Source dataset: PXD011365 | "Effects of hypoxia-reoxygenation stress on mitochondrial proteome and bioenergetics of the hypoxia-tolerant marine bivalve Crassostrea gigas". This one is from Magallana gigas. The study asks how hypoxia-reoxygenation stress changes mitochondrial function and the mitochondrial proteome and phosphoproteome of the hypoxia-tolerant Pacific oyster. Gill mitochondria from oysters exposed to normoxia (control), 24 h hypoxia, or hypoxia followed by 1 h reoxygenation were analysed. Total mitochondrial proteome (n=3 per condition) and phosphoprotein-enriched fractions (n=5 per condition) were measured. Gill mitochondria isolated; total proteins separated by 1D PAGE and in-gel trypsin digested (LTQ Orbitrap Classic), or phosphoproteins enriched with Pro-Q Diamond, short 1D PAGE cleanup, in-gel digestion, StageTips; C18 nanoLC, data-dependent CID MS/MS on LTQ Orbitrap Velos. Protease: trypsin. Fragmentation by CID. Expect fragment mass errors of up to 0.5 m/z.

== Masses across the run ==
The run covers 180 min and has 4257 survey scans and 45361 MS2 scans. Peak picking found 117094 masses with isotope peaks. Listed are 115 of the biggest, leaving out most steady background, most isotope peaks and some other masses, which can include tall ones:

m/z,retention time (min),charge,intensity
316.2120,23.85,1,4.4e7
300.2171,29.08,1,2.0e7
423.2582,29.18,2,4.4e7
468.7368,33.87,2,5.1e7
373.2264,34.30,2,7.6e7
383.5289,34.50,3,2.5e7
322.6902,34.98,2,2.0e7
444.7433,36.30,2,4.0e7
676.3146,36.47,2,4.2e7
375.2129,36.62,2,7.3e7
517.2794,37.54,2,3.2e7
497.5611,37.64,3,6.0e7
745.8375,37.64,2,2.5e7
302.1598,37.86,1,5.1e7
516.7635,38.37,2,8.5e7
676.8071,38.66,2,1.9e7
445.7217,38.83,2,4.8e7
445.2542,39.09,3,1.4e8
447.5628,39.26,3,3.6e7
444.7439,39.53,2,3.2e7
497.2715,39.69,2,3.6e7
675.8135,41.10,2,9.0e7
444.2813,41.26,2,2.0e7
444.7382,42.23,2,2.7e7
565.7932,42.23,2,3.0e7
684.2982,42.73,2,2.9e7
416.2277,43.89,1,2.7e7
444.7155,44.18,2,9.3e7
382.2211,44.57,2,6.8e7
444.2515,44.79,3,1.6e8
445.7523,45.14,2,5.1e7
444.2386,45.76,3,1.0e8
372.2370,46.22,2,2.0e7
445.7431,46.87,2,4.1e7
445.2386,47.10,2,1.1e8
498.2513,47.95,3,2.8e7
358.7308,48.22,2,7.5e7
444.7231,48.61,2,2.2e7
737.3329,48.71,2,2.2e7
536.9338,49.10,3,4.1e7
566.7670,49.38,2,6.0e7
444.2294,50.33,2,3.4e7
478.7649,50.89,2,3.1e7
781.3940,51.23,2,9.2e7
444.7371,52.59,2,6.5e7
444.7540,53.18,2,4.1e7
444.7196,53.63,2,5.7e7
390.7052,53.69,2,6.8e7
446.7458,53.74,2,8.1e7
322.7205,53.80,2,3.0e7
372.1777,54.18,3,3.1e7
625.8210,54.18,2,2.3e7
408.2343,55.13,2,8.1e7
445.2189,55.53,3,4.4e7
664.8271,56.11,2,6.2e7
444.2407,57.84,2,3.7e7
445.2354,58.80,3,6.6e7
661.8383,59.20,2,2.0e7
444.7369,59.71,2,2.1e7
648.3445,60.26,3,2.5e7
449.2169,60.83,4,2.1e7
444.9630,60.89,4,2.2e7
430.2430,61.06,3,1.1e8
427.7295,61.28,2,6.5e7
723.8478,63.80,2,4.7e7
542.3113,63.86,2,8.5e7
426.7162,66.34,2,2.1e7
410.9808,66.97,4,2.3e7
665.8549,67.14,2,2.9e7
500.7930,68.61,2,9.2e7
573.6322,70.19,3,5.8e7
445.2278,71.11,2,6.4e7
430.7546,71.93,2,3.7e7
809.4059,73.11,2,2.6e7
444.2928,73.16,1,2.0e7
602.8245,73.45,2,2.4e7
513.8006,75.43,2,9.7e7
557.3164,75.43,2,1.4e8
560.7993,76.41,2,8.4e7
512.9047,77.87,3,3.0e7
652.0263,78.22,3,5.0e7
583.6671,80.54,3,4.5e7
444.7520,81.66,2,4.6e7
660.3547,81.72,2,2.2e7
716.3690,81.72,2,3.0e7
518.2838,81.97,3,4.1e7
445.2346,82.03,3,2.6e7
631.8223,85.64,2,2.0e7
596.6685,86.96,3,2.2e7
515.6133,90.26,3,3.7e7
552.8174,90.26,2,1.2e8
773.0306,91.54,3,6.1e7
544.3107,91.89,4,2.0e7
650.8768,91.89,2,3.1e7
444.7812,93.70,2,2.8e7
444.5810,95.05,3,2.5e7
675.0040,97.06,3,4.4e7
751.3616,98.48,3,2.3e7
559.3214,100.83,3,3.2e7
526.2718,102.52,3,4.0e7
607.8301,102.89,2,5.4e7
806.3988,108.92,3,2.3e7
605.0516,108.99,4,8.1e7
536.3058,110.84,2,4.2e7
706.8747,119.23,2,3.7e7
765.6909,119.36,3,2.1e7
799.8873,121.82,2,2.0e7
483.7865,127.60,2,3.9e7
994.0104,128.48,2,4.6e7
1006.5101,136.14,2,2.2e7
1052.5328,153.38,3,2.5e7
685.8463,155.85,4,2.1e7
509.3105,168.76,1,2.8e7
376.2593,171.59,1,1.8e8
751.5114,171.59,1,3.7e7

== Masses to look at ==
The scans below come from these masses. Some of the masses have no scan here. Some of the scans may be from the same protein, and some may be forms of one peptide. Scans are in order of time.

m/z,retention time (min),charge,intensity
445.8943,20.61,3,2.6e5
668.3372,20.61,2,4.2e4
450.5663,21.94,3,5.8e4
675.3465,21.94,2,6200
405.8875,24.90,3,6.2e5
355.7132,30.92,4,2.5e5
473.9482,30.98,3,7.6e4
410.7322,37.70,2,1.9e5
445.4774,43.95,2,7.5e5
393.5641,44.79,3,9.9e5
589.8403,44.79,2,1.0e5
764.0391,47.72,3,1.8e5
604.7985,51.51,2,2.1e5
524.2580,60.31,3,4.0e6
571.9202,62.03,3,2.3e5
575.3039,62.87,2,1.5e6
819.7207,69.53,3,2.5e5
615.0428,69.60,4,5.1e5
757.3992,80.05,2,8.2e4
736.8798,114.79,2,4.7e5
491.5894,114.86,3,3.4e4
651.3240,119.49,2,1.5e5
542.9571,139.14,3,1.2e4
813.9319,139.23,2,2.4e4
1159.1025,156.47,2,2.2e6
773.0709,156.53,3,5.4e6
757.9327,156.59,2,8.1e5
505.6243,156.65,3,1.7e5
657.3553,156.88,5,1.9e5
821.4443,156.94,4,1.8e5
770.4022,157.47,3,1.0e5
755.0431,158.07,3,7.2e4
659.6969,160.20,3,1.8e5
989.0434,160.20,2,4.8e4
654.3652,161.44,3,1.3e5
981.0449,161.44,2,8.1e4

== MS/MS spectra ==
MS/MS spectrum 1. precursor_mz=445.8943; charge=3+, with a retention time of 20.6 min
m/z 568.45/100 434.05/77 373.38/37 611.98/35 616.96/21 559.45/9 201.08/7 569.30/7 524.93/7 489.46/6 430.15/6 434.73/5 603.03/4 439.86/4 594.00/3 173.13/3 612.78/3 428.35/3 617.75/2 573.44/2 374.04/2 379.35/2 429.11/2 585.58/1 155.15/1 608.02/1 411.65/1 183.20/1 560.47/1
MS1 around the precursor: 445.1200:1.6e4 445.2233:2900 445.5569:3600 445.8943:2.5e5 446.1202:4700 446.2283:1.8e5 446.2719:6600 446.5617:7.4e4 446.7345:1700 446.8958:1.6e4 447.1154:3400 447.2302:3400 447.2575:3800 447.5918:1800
Peptide call: LSSAVC(cam)QATDRK [fairly high, 90%]
Peaks accounted for:
173.13 → a2
201.08 → b2
373.38 → b7++ or y10-H2O+++
489.46 → y8++
524.93 → y9++
559.45 → y10-H2O++
568.45 → y10++
611.98 → y11++

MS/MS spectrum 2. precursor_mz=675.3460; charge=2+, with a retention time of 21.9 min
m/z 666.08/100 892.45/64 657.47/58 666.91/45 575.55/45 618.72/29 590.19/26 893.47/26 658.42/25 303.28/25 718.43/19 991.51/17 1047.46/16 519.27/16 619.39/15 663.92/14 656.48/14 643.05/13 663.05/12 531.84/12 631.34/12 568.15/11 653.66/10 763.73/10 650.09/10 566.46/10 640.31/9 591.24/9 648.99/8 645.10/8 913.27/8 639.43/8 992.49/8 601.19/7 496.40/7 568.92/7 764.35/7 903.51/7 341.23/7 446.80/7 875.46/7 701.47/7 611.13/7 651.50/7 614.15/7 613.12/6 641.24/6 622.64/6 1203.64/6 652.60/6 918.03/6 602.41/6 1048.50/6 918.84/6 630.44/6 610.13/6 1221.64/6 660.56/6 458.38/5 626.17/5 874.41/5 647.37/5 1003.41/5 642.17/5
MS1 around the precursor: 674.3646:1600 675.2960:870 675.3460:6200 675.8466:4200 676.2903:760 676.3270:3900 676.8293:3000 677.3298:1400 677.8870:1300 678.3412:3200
Compared with scan 1, this peptide measures about 14.02 Da heavier. Shifted by that mass, divided by the ion's charge: that scan's y8++ to 496.40, y9++ to 531.84, y10++ to 575.55, y11++ to 618.72.
Peptide call: LSSAVC(pam)QATDRK [fairly high, 90%]
Peaks accounted for:
303.28 → y2
341.23 → b4-H2O
446.80 → y7++
458.38 → b5
496.40 → y8++
519.27 → y4
531.84 → y9++
566.46 → y10-H2O++
575.55 → y10++
590.19 → y5
591.24 → y5 13C
618.72 → y11++
666.08 → precursor-H2O++
701.47 → y6-NH3
718.43 → y6
874.41 → y7-H2O
875.46 → y7-NH3
892.45 → y7
893.47 → y7 13C
991.51 → y8
992.49 → y8 13C
1047.46 → b10
1048.50 → b10 13C
1203.64 → b11

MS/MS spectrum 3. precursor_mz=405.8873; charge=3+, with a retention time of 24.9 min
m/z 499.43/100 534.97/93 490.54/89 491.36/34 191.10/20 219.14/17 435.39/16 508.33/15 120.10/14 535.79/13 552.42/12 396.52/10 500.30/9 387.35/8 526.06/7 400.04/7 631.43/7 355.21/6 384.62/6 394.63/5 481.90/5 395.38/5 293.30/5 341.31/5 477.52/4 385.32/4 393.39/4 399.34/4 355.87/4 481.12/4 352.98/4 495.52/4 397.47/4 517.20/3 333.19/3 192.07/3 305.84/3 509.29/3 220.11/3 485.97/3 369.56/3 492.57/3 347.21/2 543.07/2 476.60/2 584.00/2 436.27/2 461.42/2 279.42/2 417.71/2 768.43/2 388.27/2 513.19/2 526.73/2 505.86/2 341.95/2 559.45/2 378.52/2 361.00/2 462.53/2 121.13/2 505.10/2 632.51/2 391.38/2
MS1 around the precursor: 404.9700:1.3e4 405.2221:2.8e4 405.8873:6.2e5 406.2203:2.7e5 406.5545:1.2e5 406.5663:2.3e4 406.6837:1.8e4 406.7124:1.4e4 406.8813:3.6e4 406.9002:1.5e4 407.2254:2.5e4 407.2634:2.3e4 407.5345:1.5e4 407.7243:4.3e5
Peptide call: FAQTHGLQSVK [high, 99%]
Peaks accounted for:
120.10 → immonium F
191.10 → a2
219.14 → b2
293.30 → b5++
333.19 → y3
347.21 → b3
435.39 → y8++
461.42 → y4
485.97 → b9++
490.54 → y9-H2O++
499.43 → y9++
534.97 → y10++
631.43 → y6
632.51 → y6 13C

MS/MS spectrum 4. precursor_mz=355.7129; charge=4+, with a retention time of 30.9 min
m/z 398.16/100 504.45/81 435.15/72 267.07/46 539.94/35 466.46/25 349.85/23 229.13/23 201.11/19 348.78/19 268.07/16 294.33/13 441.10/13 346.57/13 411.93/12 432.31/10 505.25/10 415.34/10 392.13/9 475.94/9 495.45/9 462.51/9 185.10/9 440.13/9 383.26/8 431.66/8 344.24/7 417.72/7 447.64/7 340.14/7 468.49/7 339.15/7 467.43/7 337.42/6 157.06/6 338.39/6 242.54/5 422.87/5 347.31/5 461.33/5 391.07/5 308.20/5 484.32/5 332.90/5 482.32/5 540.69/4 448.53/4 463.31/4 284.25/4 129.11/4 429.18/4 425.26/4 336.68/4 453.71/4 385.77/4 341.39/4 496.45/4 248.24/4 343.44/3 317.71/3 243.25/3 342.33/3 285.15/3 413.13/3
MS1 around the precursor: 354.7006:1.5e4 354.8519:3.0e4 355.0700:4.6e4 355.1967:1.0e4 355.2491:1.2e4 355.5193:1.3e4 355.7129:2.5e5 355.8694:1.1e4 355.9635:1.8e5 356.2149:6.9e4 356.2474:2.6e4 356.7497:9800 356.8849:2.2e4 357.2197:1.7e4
Peptide call: VELAGASKPAIVHK [high, 99%]
Peaks accounted for:
201.11 → a2
229.13 → b2
383.26 → y3
398.16 → y12+++
440.13 → y8++
441.10 → y13+++
475.94 → y9++
504.45 → y10++
539.94 → y11++

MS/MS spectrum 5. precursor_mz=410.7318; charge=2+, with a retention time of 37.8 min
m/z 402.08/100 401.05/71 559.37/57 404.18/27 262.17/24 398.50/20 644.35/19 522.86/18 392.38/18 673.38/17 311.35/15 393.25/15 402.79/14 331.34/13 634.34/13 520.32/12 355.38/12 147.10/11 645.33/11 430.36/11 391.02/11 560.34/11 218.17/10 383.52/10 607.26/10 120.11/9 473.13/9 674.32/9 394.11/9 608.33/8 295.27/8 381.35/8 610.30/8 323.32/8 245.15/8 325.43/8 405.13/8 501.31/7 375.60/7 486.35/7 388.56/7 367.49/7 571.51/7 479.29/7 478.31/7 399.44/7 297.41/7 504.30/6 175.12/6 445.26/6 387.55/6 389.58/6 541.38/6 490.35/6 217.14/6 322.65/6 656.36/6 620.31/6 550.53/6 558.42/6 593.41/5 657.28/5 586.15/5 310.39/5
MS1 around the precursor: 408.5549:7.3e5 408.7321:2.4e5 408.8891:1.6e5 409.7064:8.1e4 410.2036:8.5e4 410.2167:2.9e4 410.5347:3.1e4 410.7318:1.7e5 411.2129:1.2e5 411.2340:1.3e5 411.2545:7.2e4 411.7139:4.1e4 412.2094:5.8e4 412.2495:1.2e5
Peptide call: FNEVLAK [high, 99%]
Peaks accounted for:
147.10 → y1
218.17 → y2
245.15 → b2-NH3
262.17 → b2
331.34 → y3
402.08 → precursor-H2O++
430.36 → y4
473.13 → b4-NH3
490.35 → b4
541.38 → y5-H2O
559.37 → y5
560.34 → y5 13C
673.38 → y6

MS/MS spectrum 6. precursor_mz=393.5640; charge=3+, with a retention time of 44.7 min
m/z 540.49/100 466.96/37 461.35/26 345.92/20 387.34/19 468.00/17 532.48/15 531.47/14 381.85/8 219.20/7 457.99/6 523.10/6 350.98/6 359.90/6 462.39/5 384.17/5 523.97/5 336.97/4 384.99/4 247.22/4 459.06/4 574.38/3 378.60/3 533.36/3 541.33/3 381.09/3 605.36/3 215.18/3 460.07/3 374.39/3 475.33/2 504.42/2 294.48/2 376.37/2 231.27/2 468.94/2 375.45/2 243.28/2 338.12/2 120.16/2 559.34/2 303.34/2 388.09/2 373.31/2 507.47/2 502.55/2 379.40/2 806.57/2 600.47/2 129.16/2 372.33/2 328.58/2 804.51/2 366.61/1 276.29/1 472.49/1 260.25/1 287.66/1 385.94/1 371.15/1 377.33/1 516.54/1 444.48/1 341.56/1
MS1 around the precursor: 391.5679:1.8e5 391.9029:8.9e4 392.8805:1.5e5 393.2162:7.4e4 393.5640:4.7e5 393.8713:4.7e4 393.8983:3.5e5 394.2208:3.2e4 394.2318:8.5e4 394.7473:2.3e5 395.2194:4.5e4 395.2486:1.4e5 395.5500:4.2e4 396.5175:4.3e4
Peptide call: VFKETLSNIK [high, 99%]
Peaks accounted for:
219.20 → a2
231.27 → y4++
247.22 → b2
359.90 → b6++
374.39 → y3
461.35 → y4
462.39 → y4 13C
466.96 → y8++
504.42 → b4
531.47 → y9-H2O++
540.49 → y9++
574.38 → y5
605.36 → b5

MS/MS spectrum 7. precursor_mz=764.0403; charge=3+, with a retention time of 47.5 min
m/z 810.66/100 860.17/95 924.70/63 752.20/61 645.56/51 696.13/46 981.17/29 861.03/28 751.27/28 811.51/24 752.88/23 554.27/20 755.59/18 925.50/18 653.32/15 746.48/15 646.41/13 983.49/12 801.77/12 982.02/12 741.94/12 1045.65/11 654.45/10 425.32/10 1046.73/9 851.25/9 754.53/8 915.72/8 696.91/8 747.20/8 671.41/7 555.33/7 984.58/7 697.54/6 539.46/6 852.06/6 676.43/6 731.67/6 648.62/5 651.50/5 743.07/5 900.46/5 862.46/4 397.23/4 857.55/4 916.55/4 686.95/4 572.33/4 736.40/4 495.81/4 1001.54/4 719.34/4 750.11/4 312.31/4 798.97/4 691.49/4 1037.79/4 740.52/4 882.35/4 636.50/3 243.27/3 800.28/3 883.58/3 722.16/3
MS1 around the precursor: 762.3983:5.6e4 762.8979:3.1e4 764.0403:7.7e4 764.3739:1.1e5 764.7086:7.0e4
Peptide call: EAELEVTQTPDSKGESTVQNK [high, 99%]
Peaks accounted for:
539.46 → y10++
554.27 → b5-H2O
555.33 → b5-H2O 13C
645.56 → y12++
653.32 → b6-H2O
671.41 → b6
676.43 → y6
696.13 → y13++
810.66 → y15++
851.25 → b16++ or y16-H2O++
860.17 → y16++
862.46 → y8
882.35 → b8-H2O
900.46 → b8
924.70 → y17++
981.17 → y18++
983.49 → b9-H2O
984.58 → b9-H2O 13C
1001.54 → b9
1045.65 → y19++

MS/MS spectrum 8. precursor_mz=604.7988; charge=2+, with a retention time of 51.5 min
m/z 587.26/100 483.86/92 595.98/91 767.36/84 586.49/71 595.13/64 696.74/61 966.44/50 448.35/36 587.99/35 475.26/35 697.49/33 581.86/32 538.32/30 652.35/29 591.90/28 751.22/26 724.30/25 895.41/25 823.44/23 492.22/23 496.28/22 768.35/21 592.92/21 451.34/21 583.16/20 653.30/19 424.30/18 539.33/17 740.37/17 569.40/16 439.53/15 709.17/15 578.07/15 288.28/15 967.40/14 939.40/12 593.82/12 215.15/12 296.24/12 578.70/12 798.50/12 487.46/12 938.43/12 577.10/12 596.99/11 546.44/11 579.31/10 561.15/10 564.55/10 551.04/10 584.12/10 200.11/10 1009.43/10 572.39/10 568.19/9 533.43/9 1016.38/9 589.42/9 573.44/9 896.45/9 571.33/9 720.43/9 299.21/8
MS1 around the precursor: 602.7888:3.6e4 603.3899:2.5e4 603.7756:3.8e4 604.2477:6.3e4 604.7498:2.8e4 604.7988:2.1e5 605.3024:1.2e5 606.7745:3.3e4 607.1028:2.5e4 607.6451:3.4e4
Peptide call: EIAQDNSYLR [high, 99%]
Peaks accounted for:
215.15 → a2
288.28 → y2
296.24 → b3-H2O
424.30 → b4-H2O
448.35 → y7++
451.34 → y3
483.86 → y8++
538.32 → y4
595.98 → precursor-H2O++
652.35 → y5
740.37 → b7-H2O
767.36 → y6
768.35 → y6 13C
895.41 → y7
896.45 → y7 13C
966.44 → y8
967.40 → y8 13C
1016.38 → b9-H2O

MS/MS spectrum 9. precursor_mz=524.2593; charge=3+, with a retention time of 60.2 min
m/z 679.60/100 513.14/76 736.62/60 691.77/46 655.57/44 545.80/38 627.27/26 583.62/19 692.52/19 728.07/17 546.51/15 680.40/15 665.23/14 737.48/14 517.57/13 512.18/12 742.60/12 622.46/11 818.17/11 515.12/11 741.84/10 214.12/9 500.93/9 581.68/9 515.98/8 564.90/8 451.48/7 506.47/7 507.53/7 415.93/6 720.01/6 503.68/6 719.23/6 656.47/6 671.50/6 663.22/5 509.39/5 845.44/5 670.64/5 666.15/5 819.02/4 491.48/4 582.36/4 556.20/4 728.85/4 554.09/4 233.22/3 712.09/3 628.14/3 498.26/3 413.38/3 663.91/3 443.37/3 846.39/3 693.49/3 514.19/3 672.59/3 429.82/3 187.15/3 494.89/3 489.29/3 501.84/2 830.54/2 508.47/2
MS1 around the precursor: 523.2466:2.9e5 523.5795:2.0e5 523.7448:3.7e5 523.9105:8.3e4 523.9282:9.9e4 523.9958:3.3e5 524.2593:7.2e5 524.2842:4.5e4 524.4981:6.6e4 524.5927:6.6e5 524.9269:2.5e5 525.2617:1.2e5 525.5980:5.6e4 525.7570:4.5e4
Peptide call: VNNDQVAFEELHR [high, 99%]
Peaks accounted for:
214.12 → b2
500.93 → y8++
622.46 → y10++
679.60 → y11++
736.62 → y12++
830.54 → y6

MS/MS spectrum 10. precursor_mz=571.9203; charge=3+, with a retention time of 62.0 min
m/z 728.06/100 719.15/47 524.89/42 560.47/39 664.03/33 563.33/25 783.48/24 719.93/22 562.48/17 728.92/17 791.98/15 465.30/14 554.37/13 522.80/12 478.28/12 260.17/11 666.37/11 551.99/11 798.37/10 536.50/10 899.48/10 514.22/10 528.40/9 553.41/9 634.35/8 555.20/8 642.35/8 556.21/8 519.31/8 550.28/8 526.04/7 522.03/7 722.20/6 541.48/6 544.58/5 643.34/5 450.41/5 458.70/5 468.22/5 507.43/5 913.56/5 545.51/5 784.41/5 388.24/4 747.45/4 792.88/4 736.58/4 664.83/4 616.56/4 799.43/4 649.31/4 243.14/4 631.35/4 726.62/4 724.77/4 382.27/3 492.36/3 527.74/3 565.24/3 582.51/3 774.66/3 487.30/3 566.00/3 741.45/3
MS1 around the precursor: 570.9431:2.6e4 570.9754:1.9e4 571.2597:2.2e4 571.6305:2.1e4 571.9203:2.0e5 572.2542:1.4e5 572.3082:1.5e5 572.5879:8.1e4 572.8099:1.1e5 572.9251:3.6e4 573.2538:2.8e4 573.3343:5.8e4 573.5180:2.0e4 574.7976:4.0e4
Peptide call: MQQYDLHGVSYGC(cam)R [high, 99%]
Peaks accounted for:
243.14 → b2-NH3
260.17 → b2
388.24 → b3
458.70 → b7++
468.22 → y8++
478.28 → b8-H2O++
487.30 → b8++
524.89 → y9++
582.51 → y10++
642.35 → y5
649.31 → b5-NH3
664.03 → y11++
666.37 → b5
719.15 → y12-H2O++
728.06 → y12++
741.45 → y6
791.98 → y13++
798.37 → y7
799.43 → y7 13C

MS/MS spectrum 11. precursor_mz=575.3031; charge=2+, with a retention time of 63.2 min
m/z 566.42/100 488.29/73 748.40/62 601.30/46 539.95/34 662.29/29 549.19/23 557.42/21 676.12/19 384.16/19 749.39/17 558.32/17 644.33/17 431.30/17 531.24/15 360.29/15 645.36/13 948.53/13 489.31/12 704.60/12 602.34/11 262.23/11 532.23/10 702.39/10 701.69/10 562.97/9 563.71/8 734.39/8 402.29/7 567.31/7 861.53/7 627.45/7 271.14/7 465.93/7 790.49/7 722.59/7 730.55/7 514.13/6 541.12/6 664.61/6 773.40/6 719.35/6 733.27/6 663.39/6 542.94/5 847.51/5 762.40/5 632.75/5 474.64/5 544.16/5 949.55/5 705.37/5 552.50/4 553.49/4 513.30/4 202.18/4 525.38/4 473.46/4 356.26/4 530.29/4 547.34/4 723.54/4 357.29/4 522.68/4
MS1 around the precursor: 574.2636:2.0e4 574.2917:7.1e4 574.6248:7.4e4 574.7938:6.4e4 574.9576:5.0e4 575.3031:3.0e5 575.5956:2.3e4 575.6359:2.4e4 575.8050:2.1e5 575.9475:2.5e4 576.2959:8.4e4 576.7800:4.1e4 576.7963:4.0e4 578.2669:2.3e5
Peptide call: SNSLFLGANAR [high, 99%]
Peaks accounted for:
202.18 → b2
271.14 → b3-H2O
360.29 → y3
384.16 → b4-H2O
402.29 → b4
431.30 → y4
488.29 → y5
489.31 → y5 13C
531.24 → b5-H2O
549.19 → b5
566.42 → precursor-H2O++
601.30 → y6
602.34 → y6 13C
644.33 → b6-H2O
662.29 → b6
663.39 → b6 13C
702.39 → b7-NH3
719.35 → b7
748.40 → y7
749.39 → y7 13C
762.40 → a8
773.40 → b8-NH3
790.49 → b8
861.53 → y8
948.53 → y9
949.55 → y9 13C

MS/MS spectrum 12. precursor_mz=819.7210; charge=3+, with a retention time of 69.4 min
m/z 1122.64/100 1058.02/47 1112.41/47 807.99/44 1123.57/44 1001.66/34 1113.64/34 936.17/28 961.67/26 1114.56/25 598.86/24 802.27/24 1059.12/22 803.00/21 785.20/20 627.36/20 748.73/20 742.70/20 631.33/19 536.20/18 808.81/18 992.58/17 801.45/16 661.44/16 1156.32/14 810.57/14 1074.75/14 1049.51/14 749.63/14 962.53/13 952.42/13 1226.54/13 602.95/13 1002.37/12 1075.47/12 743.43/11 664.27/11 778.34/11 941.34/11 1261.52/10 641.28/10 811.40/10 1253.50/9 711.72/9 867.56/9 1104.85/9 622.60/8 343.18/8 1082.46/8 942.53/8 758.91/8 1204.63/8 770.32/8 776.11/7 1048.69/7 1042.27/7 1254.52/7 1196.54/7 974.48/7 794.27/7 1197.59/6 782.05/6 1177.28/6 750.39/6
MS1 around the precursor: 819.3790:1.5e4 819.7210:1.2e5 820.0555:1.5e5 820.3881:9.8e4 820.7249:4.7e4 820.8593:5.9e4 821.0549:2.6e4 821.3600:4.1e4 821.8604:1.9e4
Peptide call: NVEIMHIHTEGPGTYNQPEYK [high, 99%]
Peaks accounted for:
343.18 → b3
536.20 → y4
598.86 → y10++ or b16+++
602.95 → b10++
627.36 → y11++
631.33 → b11++
664.27 → y5
758.91 → b14++
778.34 → y6
782.05 → y20+++
867.56 → y15++
936.17 → y16++
941.34 → y7
942.53 → y7 13C
952.42 → b17-H2O++
961.67 → b17++
974.48 → b8
1001.66 → y17++
1042.27 → y8
1058.02 → y18++
1074.75 → b19++
1075.47 → b9
1082.46 → y9-NH3
1122.64 → y19++
1156.32 → b20++
1196.54 → y10
1204.63 → b10
1253.50 → y11
1254.52 → y11 13C
1261.52 → b11

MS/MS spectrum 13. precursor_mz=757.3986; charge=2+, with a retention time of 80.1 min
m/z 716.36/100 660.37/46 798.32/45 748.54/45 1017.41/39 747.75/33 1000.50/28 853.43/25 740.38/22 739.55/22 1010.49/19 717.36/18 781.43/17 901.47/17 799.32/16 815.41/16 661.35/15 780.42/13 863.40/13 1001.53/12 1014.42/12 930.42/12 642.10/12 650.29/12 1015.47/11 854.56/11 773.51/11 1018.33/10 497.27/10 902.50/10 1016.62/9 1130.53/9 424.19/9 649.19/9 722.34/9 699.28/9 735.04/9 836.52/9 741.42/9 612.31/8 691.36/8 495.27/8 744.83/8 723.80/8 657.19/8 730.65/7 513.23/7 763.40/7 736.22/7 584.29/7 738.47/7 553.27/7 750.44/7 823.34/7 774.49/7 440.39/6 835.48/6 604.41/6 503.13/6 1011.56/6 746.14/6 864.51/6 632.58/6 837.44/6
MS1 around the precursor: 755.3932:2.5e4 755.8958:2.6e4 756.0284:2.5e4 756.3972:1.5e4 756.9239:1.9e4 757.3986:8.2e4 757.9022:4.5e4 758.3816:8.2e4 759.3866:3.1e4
Peptide call: GVNLLSDVPQQTSR [fairly high, 90%]
Peaks accounted for:
497.27 → b5
584.29 → b6
699.28 → b7
716.36 → y6
717.36 → y6 13C
748.54 → precursor-H2O++
780.42 → b8-H2O
781.43 → b8-NH3
798.32 → b8
799.32 → b8 13C
815.41 → y7
930.42 → y8
1017.41 → y9
1018.33 → y9 13C
1130.53 → y10

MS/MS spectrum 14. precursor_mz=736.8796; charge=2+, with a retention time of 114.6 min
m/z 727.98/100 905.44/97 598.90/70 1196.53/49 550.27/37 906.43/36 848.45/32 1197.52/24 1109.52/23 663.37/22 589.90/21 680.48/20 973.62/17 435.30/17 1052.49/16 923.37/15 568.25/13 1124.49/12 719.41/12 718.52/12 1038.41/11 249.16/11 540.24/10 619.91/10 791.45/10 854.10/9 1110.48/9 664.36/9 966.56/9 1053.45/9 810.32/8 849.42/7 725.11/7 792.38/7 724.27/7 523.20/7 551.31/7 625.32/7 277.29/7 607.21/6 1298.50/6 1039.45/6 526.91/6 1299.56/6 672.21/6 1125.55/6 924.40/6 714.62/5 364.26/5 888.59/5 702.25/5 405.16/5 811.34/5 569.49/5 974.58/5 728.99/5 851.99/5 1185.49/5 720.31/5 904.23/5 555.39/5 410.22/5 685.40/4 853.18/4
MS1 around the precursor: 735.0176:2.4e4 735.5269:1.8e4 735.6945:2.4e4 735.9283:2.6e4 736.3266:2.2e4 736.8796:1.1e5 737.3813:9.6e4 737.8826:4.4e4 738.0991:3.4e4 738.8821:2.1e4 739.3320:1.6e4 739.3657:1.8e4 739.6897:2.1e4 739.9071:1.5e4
Peptide call: LYSGFGGQIDFIR [high, 99%]
Peaks accounted for:
249.16 → a2
364.26 → b3
435.30 → y3
526.91 → y9++
540.24 → a5
550.27 → y4
551.31 → y4 13C
555.39 → y10++
568.25 → b5
589.90 → y11-H2O++
598.90 → y11++
607.21 → b6-H2O
625.32 → b6
663.37 → y5
664.36 → y5 13C
680.48 → y12++
727.98 → precursor-H2O++
791.45 → y6
810.32 → b8
811.34 → b8 13C
848.45 → y7
849.42 → y7 13C
905.44 → y8
906.43 → y8 13C
923.37 → b9
924.40 → b9 13C
1038.41 → b10
1039.45 → b10 13C
1052.49 → y9
1053.45 → y9 13C
1109.52 → y10
1110.48 → y10 13C
1185.49 → b11
1196.53 → y11
1197.52 → y11 13C
1298.50 → b12
1299.56 → b12 13C

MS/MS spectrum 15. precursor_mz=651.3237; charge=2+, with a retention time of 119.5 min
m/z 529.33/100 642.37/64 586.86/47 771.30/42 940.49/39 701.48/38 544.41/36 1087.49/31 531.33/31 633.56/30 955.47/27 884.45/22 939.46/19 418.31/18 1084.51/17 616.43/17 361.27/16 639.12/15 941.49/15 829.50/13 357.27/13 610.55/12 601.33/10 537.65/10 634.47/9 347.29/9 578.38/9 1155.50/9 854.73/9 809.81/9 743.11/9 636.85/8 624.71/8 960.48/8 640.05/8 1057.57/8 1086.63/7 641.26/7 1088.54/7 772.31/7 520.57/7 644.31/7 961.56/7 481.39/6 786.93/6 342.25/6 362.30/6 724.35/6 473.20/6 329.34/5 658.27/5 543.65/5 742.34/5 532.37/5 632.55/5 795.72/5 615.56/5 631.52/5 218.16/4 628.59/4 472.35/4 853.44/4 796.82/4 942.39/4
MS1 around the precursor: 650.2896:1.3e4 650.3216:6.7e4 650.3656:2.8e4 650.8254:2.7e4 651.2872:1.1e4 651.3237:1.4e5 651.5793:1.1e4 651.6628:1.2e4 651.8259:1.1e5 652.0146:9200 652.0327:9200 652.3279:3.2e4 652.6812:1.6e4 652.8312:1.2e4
Peptide call: (ac)-SDPMQGILAEAK [high, 99%]
Peaks accounted for:
218.16 → y2
347.29 → y3
418.31 → y4
473.20 → b4
529.33 → y10++
531.33 → y5
532.37 → y5 13C
586.86 → y11++
601.33 → b5
642.37 → precursor-H2O++
644.31 → y6
658.27 → b6
701.48 → y7
771.30 → b7
772.31 → b7 13C
829.50 → y8
884.45 → b8
955.47 → b9
960.48 → y9
961.56 → y9 13C
1057.57 → y10
1084.51 → b10
1155.50 → b11

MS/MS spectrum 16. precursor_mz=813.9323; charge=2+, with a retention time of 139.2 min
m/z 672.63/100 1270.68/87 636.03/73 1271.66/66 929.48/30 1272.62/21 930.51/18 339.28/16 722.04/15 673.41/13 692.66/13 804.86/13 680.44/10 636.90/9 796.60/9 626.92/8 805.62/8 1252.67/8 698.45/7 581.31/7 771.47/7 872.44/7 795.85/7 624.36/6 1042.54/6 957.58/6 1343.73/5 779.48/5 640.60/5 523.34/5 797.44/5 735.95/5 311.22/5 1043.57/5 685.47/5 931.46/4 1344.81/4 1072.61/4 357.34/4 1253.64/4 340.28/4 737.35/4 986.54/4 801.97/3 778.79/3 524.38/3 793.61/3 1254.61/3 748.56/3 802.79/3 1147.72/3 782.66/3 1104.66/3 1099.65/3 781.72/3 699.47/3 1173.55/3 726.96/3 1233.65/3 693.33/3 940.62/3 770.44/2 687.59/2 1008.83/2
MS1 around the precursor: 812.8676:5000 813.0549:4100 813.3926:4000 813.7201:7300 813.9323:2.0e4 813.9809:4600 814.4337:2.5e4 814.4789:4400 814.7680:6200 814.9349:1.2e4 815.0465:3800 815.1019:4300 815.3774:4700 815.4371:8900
Peptide call: GVSIPMLGTFTFTQK [high, 99%]
Peaks accounted for:
339.28 → b4-H2O
357.34 → b4
523.34 → y4
624.36 → y5
626.92 → y11-H2O++
636.03 → y11++
680.44 → b7-H2O
692.66 → y12++
698.45 → b7
699.47 → b7 13C
735.95 → y13++
737.35 → b8-H2O
771.47 → y6
804.86 → precursor-H2O++
872.44 → y7
929.48 → y8
930.51 → y8 13C
1042.54 → y9
1043.57 → y9 13C
1104.66 → b11
1173.55 → y10
1233.65 → b12-H2O
1252.67 → y11-H2O
1270.68 → y11
1271.66 → y11 13C

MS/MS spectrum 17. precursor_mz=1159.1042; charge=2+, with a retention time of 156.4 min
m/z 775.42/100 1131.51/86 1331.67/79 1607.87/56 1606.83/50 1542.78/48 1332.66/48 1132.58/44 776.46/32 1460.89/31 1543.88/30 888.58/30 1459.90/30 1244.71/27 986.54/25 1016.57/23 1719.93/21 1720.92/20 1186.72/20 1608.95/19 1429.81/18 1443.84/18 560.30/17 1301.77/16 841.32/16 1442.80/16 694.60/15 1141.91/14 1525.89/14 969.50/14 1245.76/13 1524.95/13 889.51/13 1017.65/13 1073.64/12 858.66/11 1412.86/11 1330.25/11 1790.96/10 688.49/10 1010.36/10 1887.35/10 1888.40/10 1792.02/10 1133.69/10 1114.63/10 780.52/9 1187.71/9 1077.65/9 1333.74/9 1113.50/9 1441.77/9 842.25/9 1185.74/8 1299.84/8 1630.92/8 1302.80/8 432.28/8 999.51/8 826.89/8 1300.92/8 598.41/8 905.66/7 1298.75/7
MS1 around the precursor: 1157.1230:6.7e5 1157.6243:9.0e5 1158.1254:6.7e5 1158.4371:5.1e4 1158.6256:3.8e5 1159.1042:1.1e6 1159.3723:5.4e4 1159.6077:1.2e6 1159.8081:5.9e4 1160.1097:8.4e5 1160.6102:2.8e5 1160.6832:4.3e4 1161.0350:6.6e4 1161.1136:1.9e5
Peptide call: ALDLNALFQSIDQISQQDVAK [high, 99%]
Peaks accounted for:
432.28 → y4
560.30 → y5
598.41 → b6
688.49 → y6
775.42 → y7
776.46 → y7 13C
888.58 → y8
889.51 → y8 13C
969.50 → b9-NH3
986.54 → b9
999.51 → y9-NH3
1016.57 → y9
1017.65 → y9 13C
1073.64 → b10
1114.63 → y20-H2O++ or y10-NH3
1131.51 → y10
1132.58 → y10 13C
1186.72 → b11
1187.71 → b11 13C
1244.71 → y11
1245.76 → y11 13C
1301.77 → b12
1302.80 → b12 13C
1331.67 → y12
1332.66 → y12 13C
1429.81 → b13
1441.77 → y13-H2O
1442.80 → y13-NH3
1443.84 → y13-NH3 13C
1459.90 → y13
1460.89 → y13 13C
1525.89 → b14-NH3
1542.78 → b14
1543.88 → b14 13C
1606.83 → y14
1607.87 → y14 13C
1719.93 → y15
1720.92 → y15 13C
1790.96 → y16
1792.02 → y16 13C

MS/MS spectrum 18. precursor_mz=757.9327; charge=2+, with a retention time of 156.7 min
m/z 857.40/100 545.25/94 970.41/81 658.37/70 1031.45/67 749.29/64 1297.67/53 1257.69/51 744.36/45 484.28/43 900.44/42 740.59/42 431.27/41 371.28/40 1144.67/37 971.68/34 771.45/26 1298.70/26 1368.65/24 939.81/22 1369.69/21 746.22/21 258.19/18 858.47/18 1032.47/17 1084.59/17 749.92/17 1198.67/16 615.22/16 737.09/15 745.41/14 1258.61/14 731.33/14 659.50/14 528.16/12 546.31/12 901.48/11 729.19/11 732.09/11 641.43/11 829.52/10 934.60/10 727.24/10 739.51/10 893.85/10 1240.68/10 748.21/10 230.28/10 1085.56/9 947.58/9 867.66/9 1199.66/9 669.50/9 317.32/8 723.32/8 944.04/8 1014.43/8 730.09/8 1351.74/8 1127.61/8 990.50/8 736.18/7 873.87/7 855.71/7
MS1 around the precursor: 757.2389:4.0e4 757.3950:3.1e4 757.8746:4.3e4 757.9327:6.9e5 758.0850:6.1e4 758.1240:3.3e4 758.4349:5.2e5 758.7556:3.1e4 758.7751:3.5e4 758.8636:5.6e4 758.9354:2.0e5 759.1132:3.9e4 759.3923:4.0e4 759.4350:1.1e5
Peptide call: EKLIPNMLSTLQK [fairly high, 90%]
Peaks accounted for:
230.28 → a2
258.19 → b2
371.28 → b3
484.28 → b4
749.29 → precursor-H2O++
934.60 → y8
1014.43 → y9-NH3
1031.45 → y9
1032.47 → y9 13C
1144.67 → y10
1240.68 → b11
1257.69 → y11
1258.61 → y11 13C
1351.74 → b12-NH3
1368.65 → b12
1369.69 → b12 13C

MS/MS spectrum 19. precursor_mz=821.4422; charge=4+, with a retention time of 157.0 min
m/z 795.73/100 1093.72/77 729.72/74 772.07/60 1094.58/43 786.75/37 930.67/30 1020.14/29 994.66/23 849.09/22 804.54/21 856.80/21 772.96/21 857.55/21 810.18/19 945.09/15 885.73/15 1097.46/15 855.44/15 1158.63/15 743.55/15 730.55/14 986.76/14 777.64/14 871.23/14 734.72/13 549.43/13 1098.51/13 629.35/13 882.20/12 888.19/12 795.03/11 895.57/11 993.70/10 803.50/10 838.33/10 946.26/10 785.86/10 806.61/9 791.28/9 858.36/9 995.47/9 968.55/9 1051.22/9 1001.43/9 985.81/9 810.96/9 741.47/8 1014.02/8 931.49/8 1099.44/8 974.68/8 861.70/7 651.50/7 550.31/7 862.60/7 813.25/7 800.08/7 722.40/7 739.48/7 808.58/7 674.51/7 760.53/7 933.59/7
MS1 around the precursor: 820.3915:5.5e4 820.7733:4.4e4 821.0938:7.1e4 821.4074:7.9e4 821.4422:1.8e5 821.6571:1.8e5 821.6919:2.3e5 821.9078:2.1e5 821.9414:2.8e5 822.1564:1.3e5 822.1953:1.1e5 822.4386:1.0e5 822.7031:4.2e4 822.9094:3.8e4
Peptide call: LIADNLVVDGATLQM(ox)GIGAIPDAVLSQLGHHK [fairly high, 90%]
Peaks accounted for:
651.50 → y12++
722.40 → b7-NH3
739.48 → b7
743.55 → y14++
772.07 → y15++
806.61 → y7
871.23 → b17++
930.67 → y18++
994.66 → y19++
1051.22 → y20++

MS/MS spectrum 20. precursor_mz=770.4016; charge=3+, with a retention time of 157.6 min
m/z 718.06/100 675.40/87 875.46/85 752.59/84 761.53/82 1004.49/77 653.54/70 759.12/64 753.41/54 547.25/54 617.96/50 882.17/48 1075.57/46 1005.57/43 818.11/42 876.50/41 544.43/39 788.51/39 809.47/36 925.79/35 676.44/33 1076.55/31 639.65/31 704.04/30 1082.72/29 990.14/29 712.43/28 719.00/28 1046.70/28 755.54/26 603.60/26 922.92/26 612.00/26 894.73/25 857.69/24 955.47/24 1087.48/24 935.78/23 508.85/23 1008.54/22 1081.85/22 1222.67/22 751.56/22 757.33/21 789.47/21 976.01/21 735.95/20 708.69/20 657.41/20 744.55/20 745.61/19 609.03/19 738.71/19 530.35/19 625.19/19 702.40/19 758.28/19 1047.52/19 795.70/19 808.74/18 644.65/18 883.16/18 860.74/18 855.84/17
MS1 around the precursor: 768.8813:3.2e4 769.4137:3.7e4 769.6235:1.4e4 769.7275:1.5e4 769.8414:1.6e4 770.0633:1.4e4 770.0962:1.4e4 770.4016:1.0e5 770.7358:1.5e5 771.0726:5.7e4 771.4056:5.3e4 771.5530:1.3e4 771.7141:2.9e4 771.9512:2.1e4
Peptide call: WPTHPGLVQAFAESIQSELAK [high, 99%]
Peaks accounted for:
508.85 → b9++
544.43 → b10++
547.25 → y5
612.00 → y11++
617.96 → b11++
653.54 → b12++
675.40 → y6
676.44 → y6 13C
718.06 → b13++
761.53 → b14++
788.51 → y7
818.11 → b15++
875.46 → y8
876.50 → y8 13C
882.17 → b16++
894.73 → y17++
925.79 → b17++
990.14 → b18++
1004.49 → y9
1005.57 → y9 13C
1046.70 → b19++
1075.57 → y10
1076.55 → y10 13C
1087.48 → b10
1222.67 → y11

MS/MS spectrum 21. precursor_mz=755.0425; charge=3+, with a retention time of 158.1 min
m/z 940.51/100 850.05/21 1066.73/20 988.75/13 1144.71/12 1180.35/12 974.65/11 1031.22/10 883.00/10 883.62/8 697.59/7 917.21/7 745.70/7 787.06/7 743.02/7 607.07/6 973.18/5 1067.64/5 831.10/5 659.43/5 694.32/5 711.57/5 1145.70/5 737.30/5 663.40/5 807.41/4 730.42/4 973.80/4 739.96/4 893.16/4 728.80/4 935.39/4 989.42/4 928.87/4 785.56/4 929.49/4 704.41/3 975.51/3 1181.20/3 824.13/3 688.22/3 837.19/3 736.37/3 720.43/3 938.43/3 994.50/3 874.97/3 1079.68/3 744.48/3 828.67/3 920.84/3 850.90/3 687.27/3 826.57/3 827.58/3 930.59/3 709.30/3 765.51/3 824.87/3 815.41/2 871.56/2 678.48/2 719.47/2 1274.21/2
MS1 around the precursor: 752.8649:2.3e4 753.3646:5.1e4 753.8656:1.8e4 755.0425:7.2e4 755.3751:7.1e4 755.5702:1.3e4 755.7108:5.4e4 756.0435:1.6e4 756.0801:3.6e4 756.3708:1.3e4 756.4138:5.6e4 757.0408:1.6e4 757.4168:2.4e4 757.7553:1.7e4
Peptide call: AYQHSVGNIIEIMISEAMEK [fairly high, 90%]
Peaks accounted for:
607.07 → y5
1180.35 → y10
1181.20 → y10 13C

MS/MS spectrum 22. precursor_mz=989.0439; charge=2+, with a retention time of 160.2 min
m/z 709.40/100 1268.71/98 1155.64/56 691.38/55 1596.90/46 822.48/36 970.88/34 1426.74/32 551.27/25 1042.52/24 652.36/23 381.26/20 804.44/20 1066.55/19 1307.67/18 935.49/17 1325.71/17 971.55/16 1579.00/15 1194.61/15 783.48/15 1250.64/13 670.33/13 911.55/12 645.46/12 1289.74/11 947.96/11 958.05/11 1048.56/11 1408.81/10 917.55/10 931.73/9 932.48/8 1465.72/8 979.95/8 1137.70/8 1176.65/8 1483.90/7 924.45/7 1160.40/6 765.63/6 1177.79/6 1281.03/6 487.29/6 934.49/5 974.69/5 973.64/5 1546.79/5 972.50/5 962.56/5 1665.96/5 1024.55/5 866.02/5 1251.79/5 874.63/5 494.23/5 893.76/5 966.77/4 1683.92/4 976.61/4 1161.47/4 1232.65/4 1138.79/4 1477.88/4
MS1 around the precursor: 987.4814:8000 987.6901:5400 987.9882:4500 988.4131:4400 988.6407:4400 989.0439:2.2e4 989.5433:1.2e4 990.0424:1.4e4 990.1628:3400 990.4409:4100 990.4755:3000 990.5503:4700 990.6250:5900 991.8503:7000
Peptide call: DLLASGILQMILGTGISM(ox)K [high, 99%]
Peaks accounted for:
381.26 → y3
494.23 → y4
551.27 → y5
645.46 → y12-H2O++
652.36 → y6 or b7-H2O
670.33 → b7
691.38 → y7-H2O
709.40 → y7
783.48 → b8
804.44 → y8-H2O
822.48 → y8
866.02 → y17-H2O++
911.55 → b9
917.55 → y9-H2O
931.73 → y18++
935.49 → y9
979.95 → precursor-H2O++
1024.55 → b10-H2O
1042.52 → b10
1048.56 → y10-H2O
1066.55 → y10
1137.70 → b11-H2O
1138.79 → b11-H2O 13C
1155.64 → b11
1176.65 → y11-H2O
1177.79 → y11-H2O 13C
1194.61 → y11
1250.64 → b12-H2O
1268.71 → b12
1289.74 → y12-H2O
1307.67 → y12
1325.71 → b13
1408.81 → b14-H2O
1426.74 → b14
1465.72 → b15-H2O
1477.88 → y14
1483.90 → b15
1546.79 → y15-H2O
1579.00 → b16-H2O
1596.90 → b16
1665.96 → b17-H2O
1683.92 → b17

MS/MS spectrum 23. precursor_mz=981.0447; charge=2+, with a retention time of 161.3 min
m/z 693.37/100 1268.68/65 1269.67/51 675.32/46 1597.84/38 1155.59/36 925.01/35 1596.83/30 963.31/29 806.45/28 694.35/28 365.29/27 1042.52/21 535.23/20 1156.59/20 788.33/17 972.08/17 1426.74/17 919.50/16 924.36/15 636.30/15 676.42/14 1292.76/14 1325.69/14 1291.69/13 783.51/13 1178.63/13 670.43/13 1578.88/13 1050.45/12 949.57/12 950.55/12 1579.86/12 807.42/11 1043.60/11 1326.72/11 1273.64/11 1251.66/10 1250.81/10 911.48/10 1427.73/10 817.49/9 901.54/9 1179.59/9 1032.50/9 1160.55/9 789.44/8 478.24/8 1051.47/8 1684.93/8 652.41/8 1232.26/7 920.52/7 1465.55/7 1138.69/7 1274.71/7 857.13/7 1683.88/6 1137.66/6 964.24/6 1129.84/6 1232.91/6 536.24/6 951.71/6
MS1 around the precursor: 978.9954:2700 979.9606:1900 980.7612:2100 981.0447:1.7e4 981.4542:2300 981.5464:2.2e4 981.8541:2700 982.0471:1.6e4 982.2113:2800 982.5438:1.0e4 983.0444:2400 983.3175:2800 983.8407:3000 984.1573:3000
Relative to scan 22, this peptide measures about 16.00 Da lighter. The peaks in common include that scan's b9, b10, b11, b12, b13, b14, b16 and b17. Shifted by that mass: scan 22's y3 to 365.29, y4 to 478.24, y5 to 535.23, y7 to 693.37, y8 to 806.45.
Peptide call: DLLASGILQMILGTGISMK [high, 99%]
Peaks accounted for:
365.29 → y3
478.24 → y4
535.23 → y5
536.24 → y5 13C
636.30 → y6
652.41 → b7-H2O
670.43 → b7
675.32 → y7-H2O
676.42 → y7-H2O 13C
693.37 → y7
694.35 → y7 13C
783.51 → b8
788.33 → y8-H2O
789.44 → y8-H2O 13C
806.45 → y8
807.42 → y8 13C
901.54 → y9-H2O
911.48 → b9
919.50 → y9
920.52 → y9 13C
972.08 → precursor-H2O++
1032.50 → y10-H2O
1042.52 → b10
1043.60 → b10 13C
1050.45 → y10
1051.47 → y10 13C
1137.66 → b11-H2O
1138.69 → b11-NH3
1155.59 → b11
1156.59 → b11 13C
1160.55 → y11-H2O
1178.63 → y11
1179.59 → y11 13C
1251.66 → b12-NH3
1268.68 → b12
1269.67 → b12 13C
1273.64 → y12-H2O
1291.69 → y12
1325.69 → b13
1326.72 → b13 13C
1426.74 → b14
1427.73 → b14 13C
1578.88 → b16-H2O
1596.83 → b16
1683.88 → b17
1684.93 → b17 13C

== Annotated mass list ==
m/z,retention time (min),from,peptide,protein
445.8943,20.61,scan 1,LSSAVC(cam)QATDRK,"Cytochrome b-c1 complex subunit 2, mitochondrial (A0A8W8MH45)"
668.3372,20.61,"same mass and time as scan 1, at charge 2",LSSAVC(cam)QATDRK,"Cytochrome b-c1 complex subunit 2, mitochondrial (A0A8W8MH45)"
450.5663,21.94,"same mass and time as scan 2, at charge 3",LSSAVC(pam)QATDRK,"Cytochrome b-c1 complex subunit 2, mitochondrial (A0A8W8MH45)"
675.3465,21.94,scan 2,LSSAVC(pam)QATDRK,"Cytochrome b-c1 complex subunit 2, mitochondrial (A0A8W8MH45)"
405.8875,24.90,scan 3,FAQTHGLQSVK,Coiled-coil domain-containing protein 81 (A0A8W8J2Y9)
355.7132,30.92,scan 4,VELAGASKPAIVHK,PEST proteolytic signal-containing nuclear protein (K1QHH8)
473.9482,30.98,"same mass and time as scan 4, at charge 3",VELAGASKPAIVHK,PEST proteolytic signal-containing nuclear protein (K1QHH8)
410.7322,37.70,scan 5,FNEVLAK,26S proteasome regulatory subunit RPN3 (A0A8W8MAX6)
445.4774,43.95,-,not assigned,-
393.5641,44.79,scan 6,VFKETLSNIK,"a variant or close relative of Cytochrome b-c1 complex subunit 2, mitochondrial (A0A8W8MH45)"
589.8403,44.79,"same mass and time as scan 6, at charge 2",VFKETLSNIK,"a variant or close relative of Cytochrome b-c1 complex subunit 2, mitochondrial (A0A8W8MH45)"
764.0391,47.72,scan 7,EAELEVTQTPDSKGESTVQNK,Actin (K1QEQ1)
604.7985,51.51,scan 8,EIAQDNSYLR,"Iron-sulfur cluster assembly 2 homolog, mitochondrial (A0A8W8HSS9)"
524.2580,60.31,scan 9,VNNDQVAFEELHR,"Cytochrome b-c1 complex subunit 2, mitochondrial (A0A8W8MH45)"
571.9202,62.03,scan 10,MQQYDLHGVSYGC(cam)R,BOS complex subunit NCLN (K1R1W9)
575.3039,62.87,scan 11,SNSLFLGANAR,Acetyl-CoA hydrolase (A0A8W8KFX7)
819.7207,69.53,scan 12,NVEIMHIHTEGPGTYNQPEYK,Acetyl-CoA hydrolase (A0A8W8KFX7)
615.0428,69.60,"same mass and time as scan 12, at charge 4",NVEIMHIHTEGPGTYNQPEYK,Acetyl-CoA hydrolase (A0A8W8KFX7)
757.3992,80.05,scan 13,GVNLLSDVPQQTSR,dynamin GTPase (K1QY12)
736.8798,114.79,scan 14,LYSGFGGQIDFIR,Acetyl-CoA hydrolase (A0A8W8KFX7)
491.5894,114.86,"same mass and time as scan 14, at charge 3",LYSGFGGQIDFIR,Acetyl-CoA hydrolase (A0A8W8KFX7)
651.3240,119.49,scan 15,(ac)-SDPMQGILAEAK,Coiled-coil domain-containing protein 81 (A0A8W8J2Y9)
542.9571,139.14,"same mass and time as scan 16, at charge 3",GVSIPMLGTFTFTQK,Coiled-coil domain-containing protein 81 (A0A8W8J2Y9)
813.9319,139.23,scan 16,GVSIPMLGTFTFTQK,Coiled-coil domain-containing protein 81 (A0A8W8J2Y9)
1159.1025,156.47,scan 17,ALDLNALFQSIDQISQQDVAK,"Cytochrome b-c1 complex subunit 2, mitochondrial (A0A8W8MH45)"
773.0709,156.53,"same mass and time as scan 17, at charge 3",ALDLNALFQSIDQISQQDVAK,"Cytochrome b-c1 complex subunit 2, mitochondrial (A0A8W8MH45)"
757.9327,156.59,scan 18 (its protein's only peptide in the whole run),EKLIPNMLSTLQK,Uncharacterized protein (A0A8W8KHH2) (rests on one peptide)
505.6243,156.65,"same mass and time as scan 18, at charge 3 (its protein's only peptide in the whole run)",EKLIPNMLSTLQK,Uncharacterized protein (A0A8W8KHH2) (rests on one peptide)
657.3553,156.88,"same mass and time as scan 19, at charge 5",LIADNLVVDGATLQM(ox)GIGAIPDAVLSQLGHHK,Acetyl-CoA hydrolase (A0A8W8KFX7)
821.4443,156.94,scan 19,LIADNLVVDGATLQM(ox)GIGAIPDAVLSQLGHHK,Acetyl-CoA hydrolase (A0A8W8KFX7)
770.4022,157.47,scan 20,WPTHPGLVQAFAESIQSELAK,Ferrochelatase (A0A8W8P4L2)
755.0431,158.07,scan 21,AYQHSVGNIIEIMISEAMEK,SAM domain and HD domain-containing protein 1 (K1RMI5)
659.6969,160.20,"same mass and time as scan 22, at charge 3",DLLASGILQMILGTGISM(ox)K,"Cytochrome b-c1 complex subunit 2, mitochondrial (A0A8W8MH45)"
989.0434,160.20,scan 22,DLLASGILQMILGTGISM(ox)K,"Cytochrome b-c1 complex subunit 2, mitochondrial (A0A8W8MH45)"
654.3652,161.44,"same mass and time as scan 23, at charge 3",DLLASGILQMILGTGISMK,"Cytochrome b-c1 complex subunit 2, mitochondrial (A0A8W8MH45)"
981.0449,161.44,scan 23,DLLASGILQMILGTGISMK,"Cytochrome b-c1 complex subunit 2, mitochondrial (A0A8W8MH45)"

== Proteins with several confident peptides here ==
- Scans 1, 2, 6, 9, 17, 22 and 23: 5 peptides of Cytochrome b-c1 complex subunit 2, mitochondrial (A0A8W8MH45, Magallana gigas) or of its close relatives.
- Scans 3, 15 and 16: 3 peptides of Coiled-coil domain-containing protein 81 (A0A8W8J2Y9, Magallana gigas). These scans cover residues 2-13, 49-63 and 86-96 of its 856 residues.
- Scans 11, 12, 14 and 19: 4 peptides of Acetyl-CoA hydrolase (A0A8W8KFX7, Magallana gigas). These scans cover residues 84-104, 109-119, 233-264 and 363-375 of its 469 residues.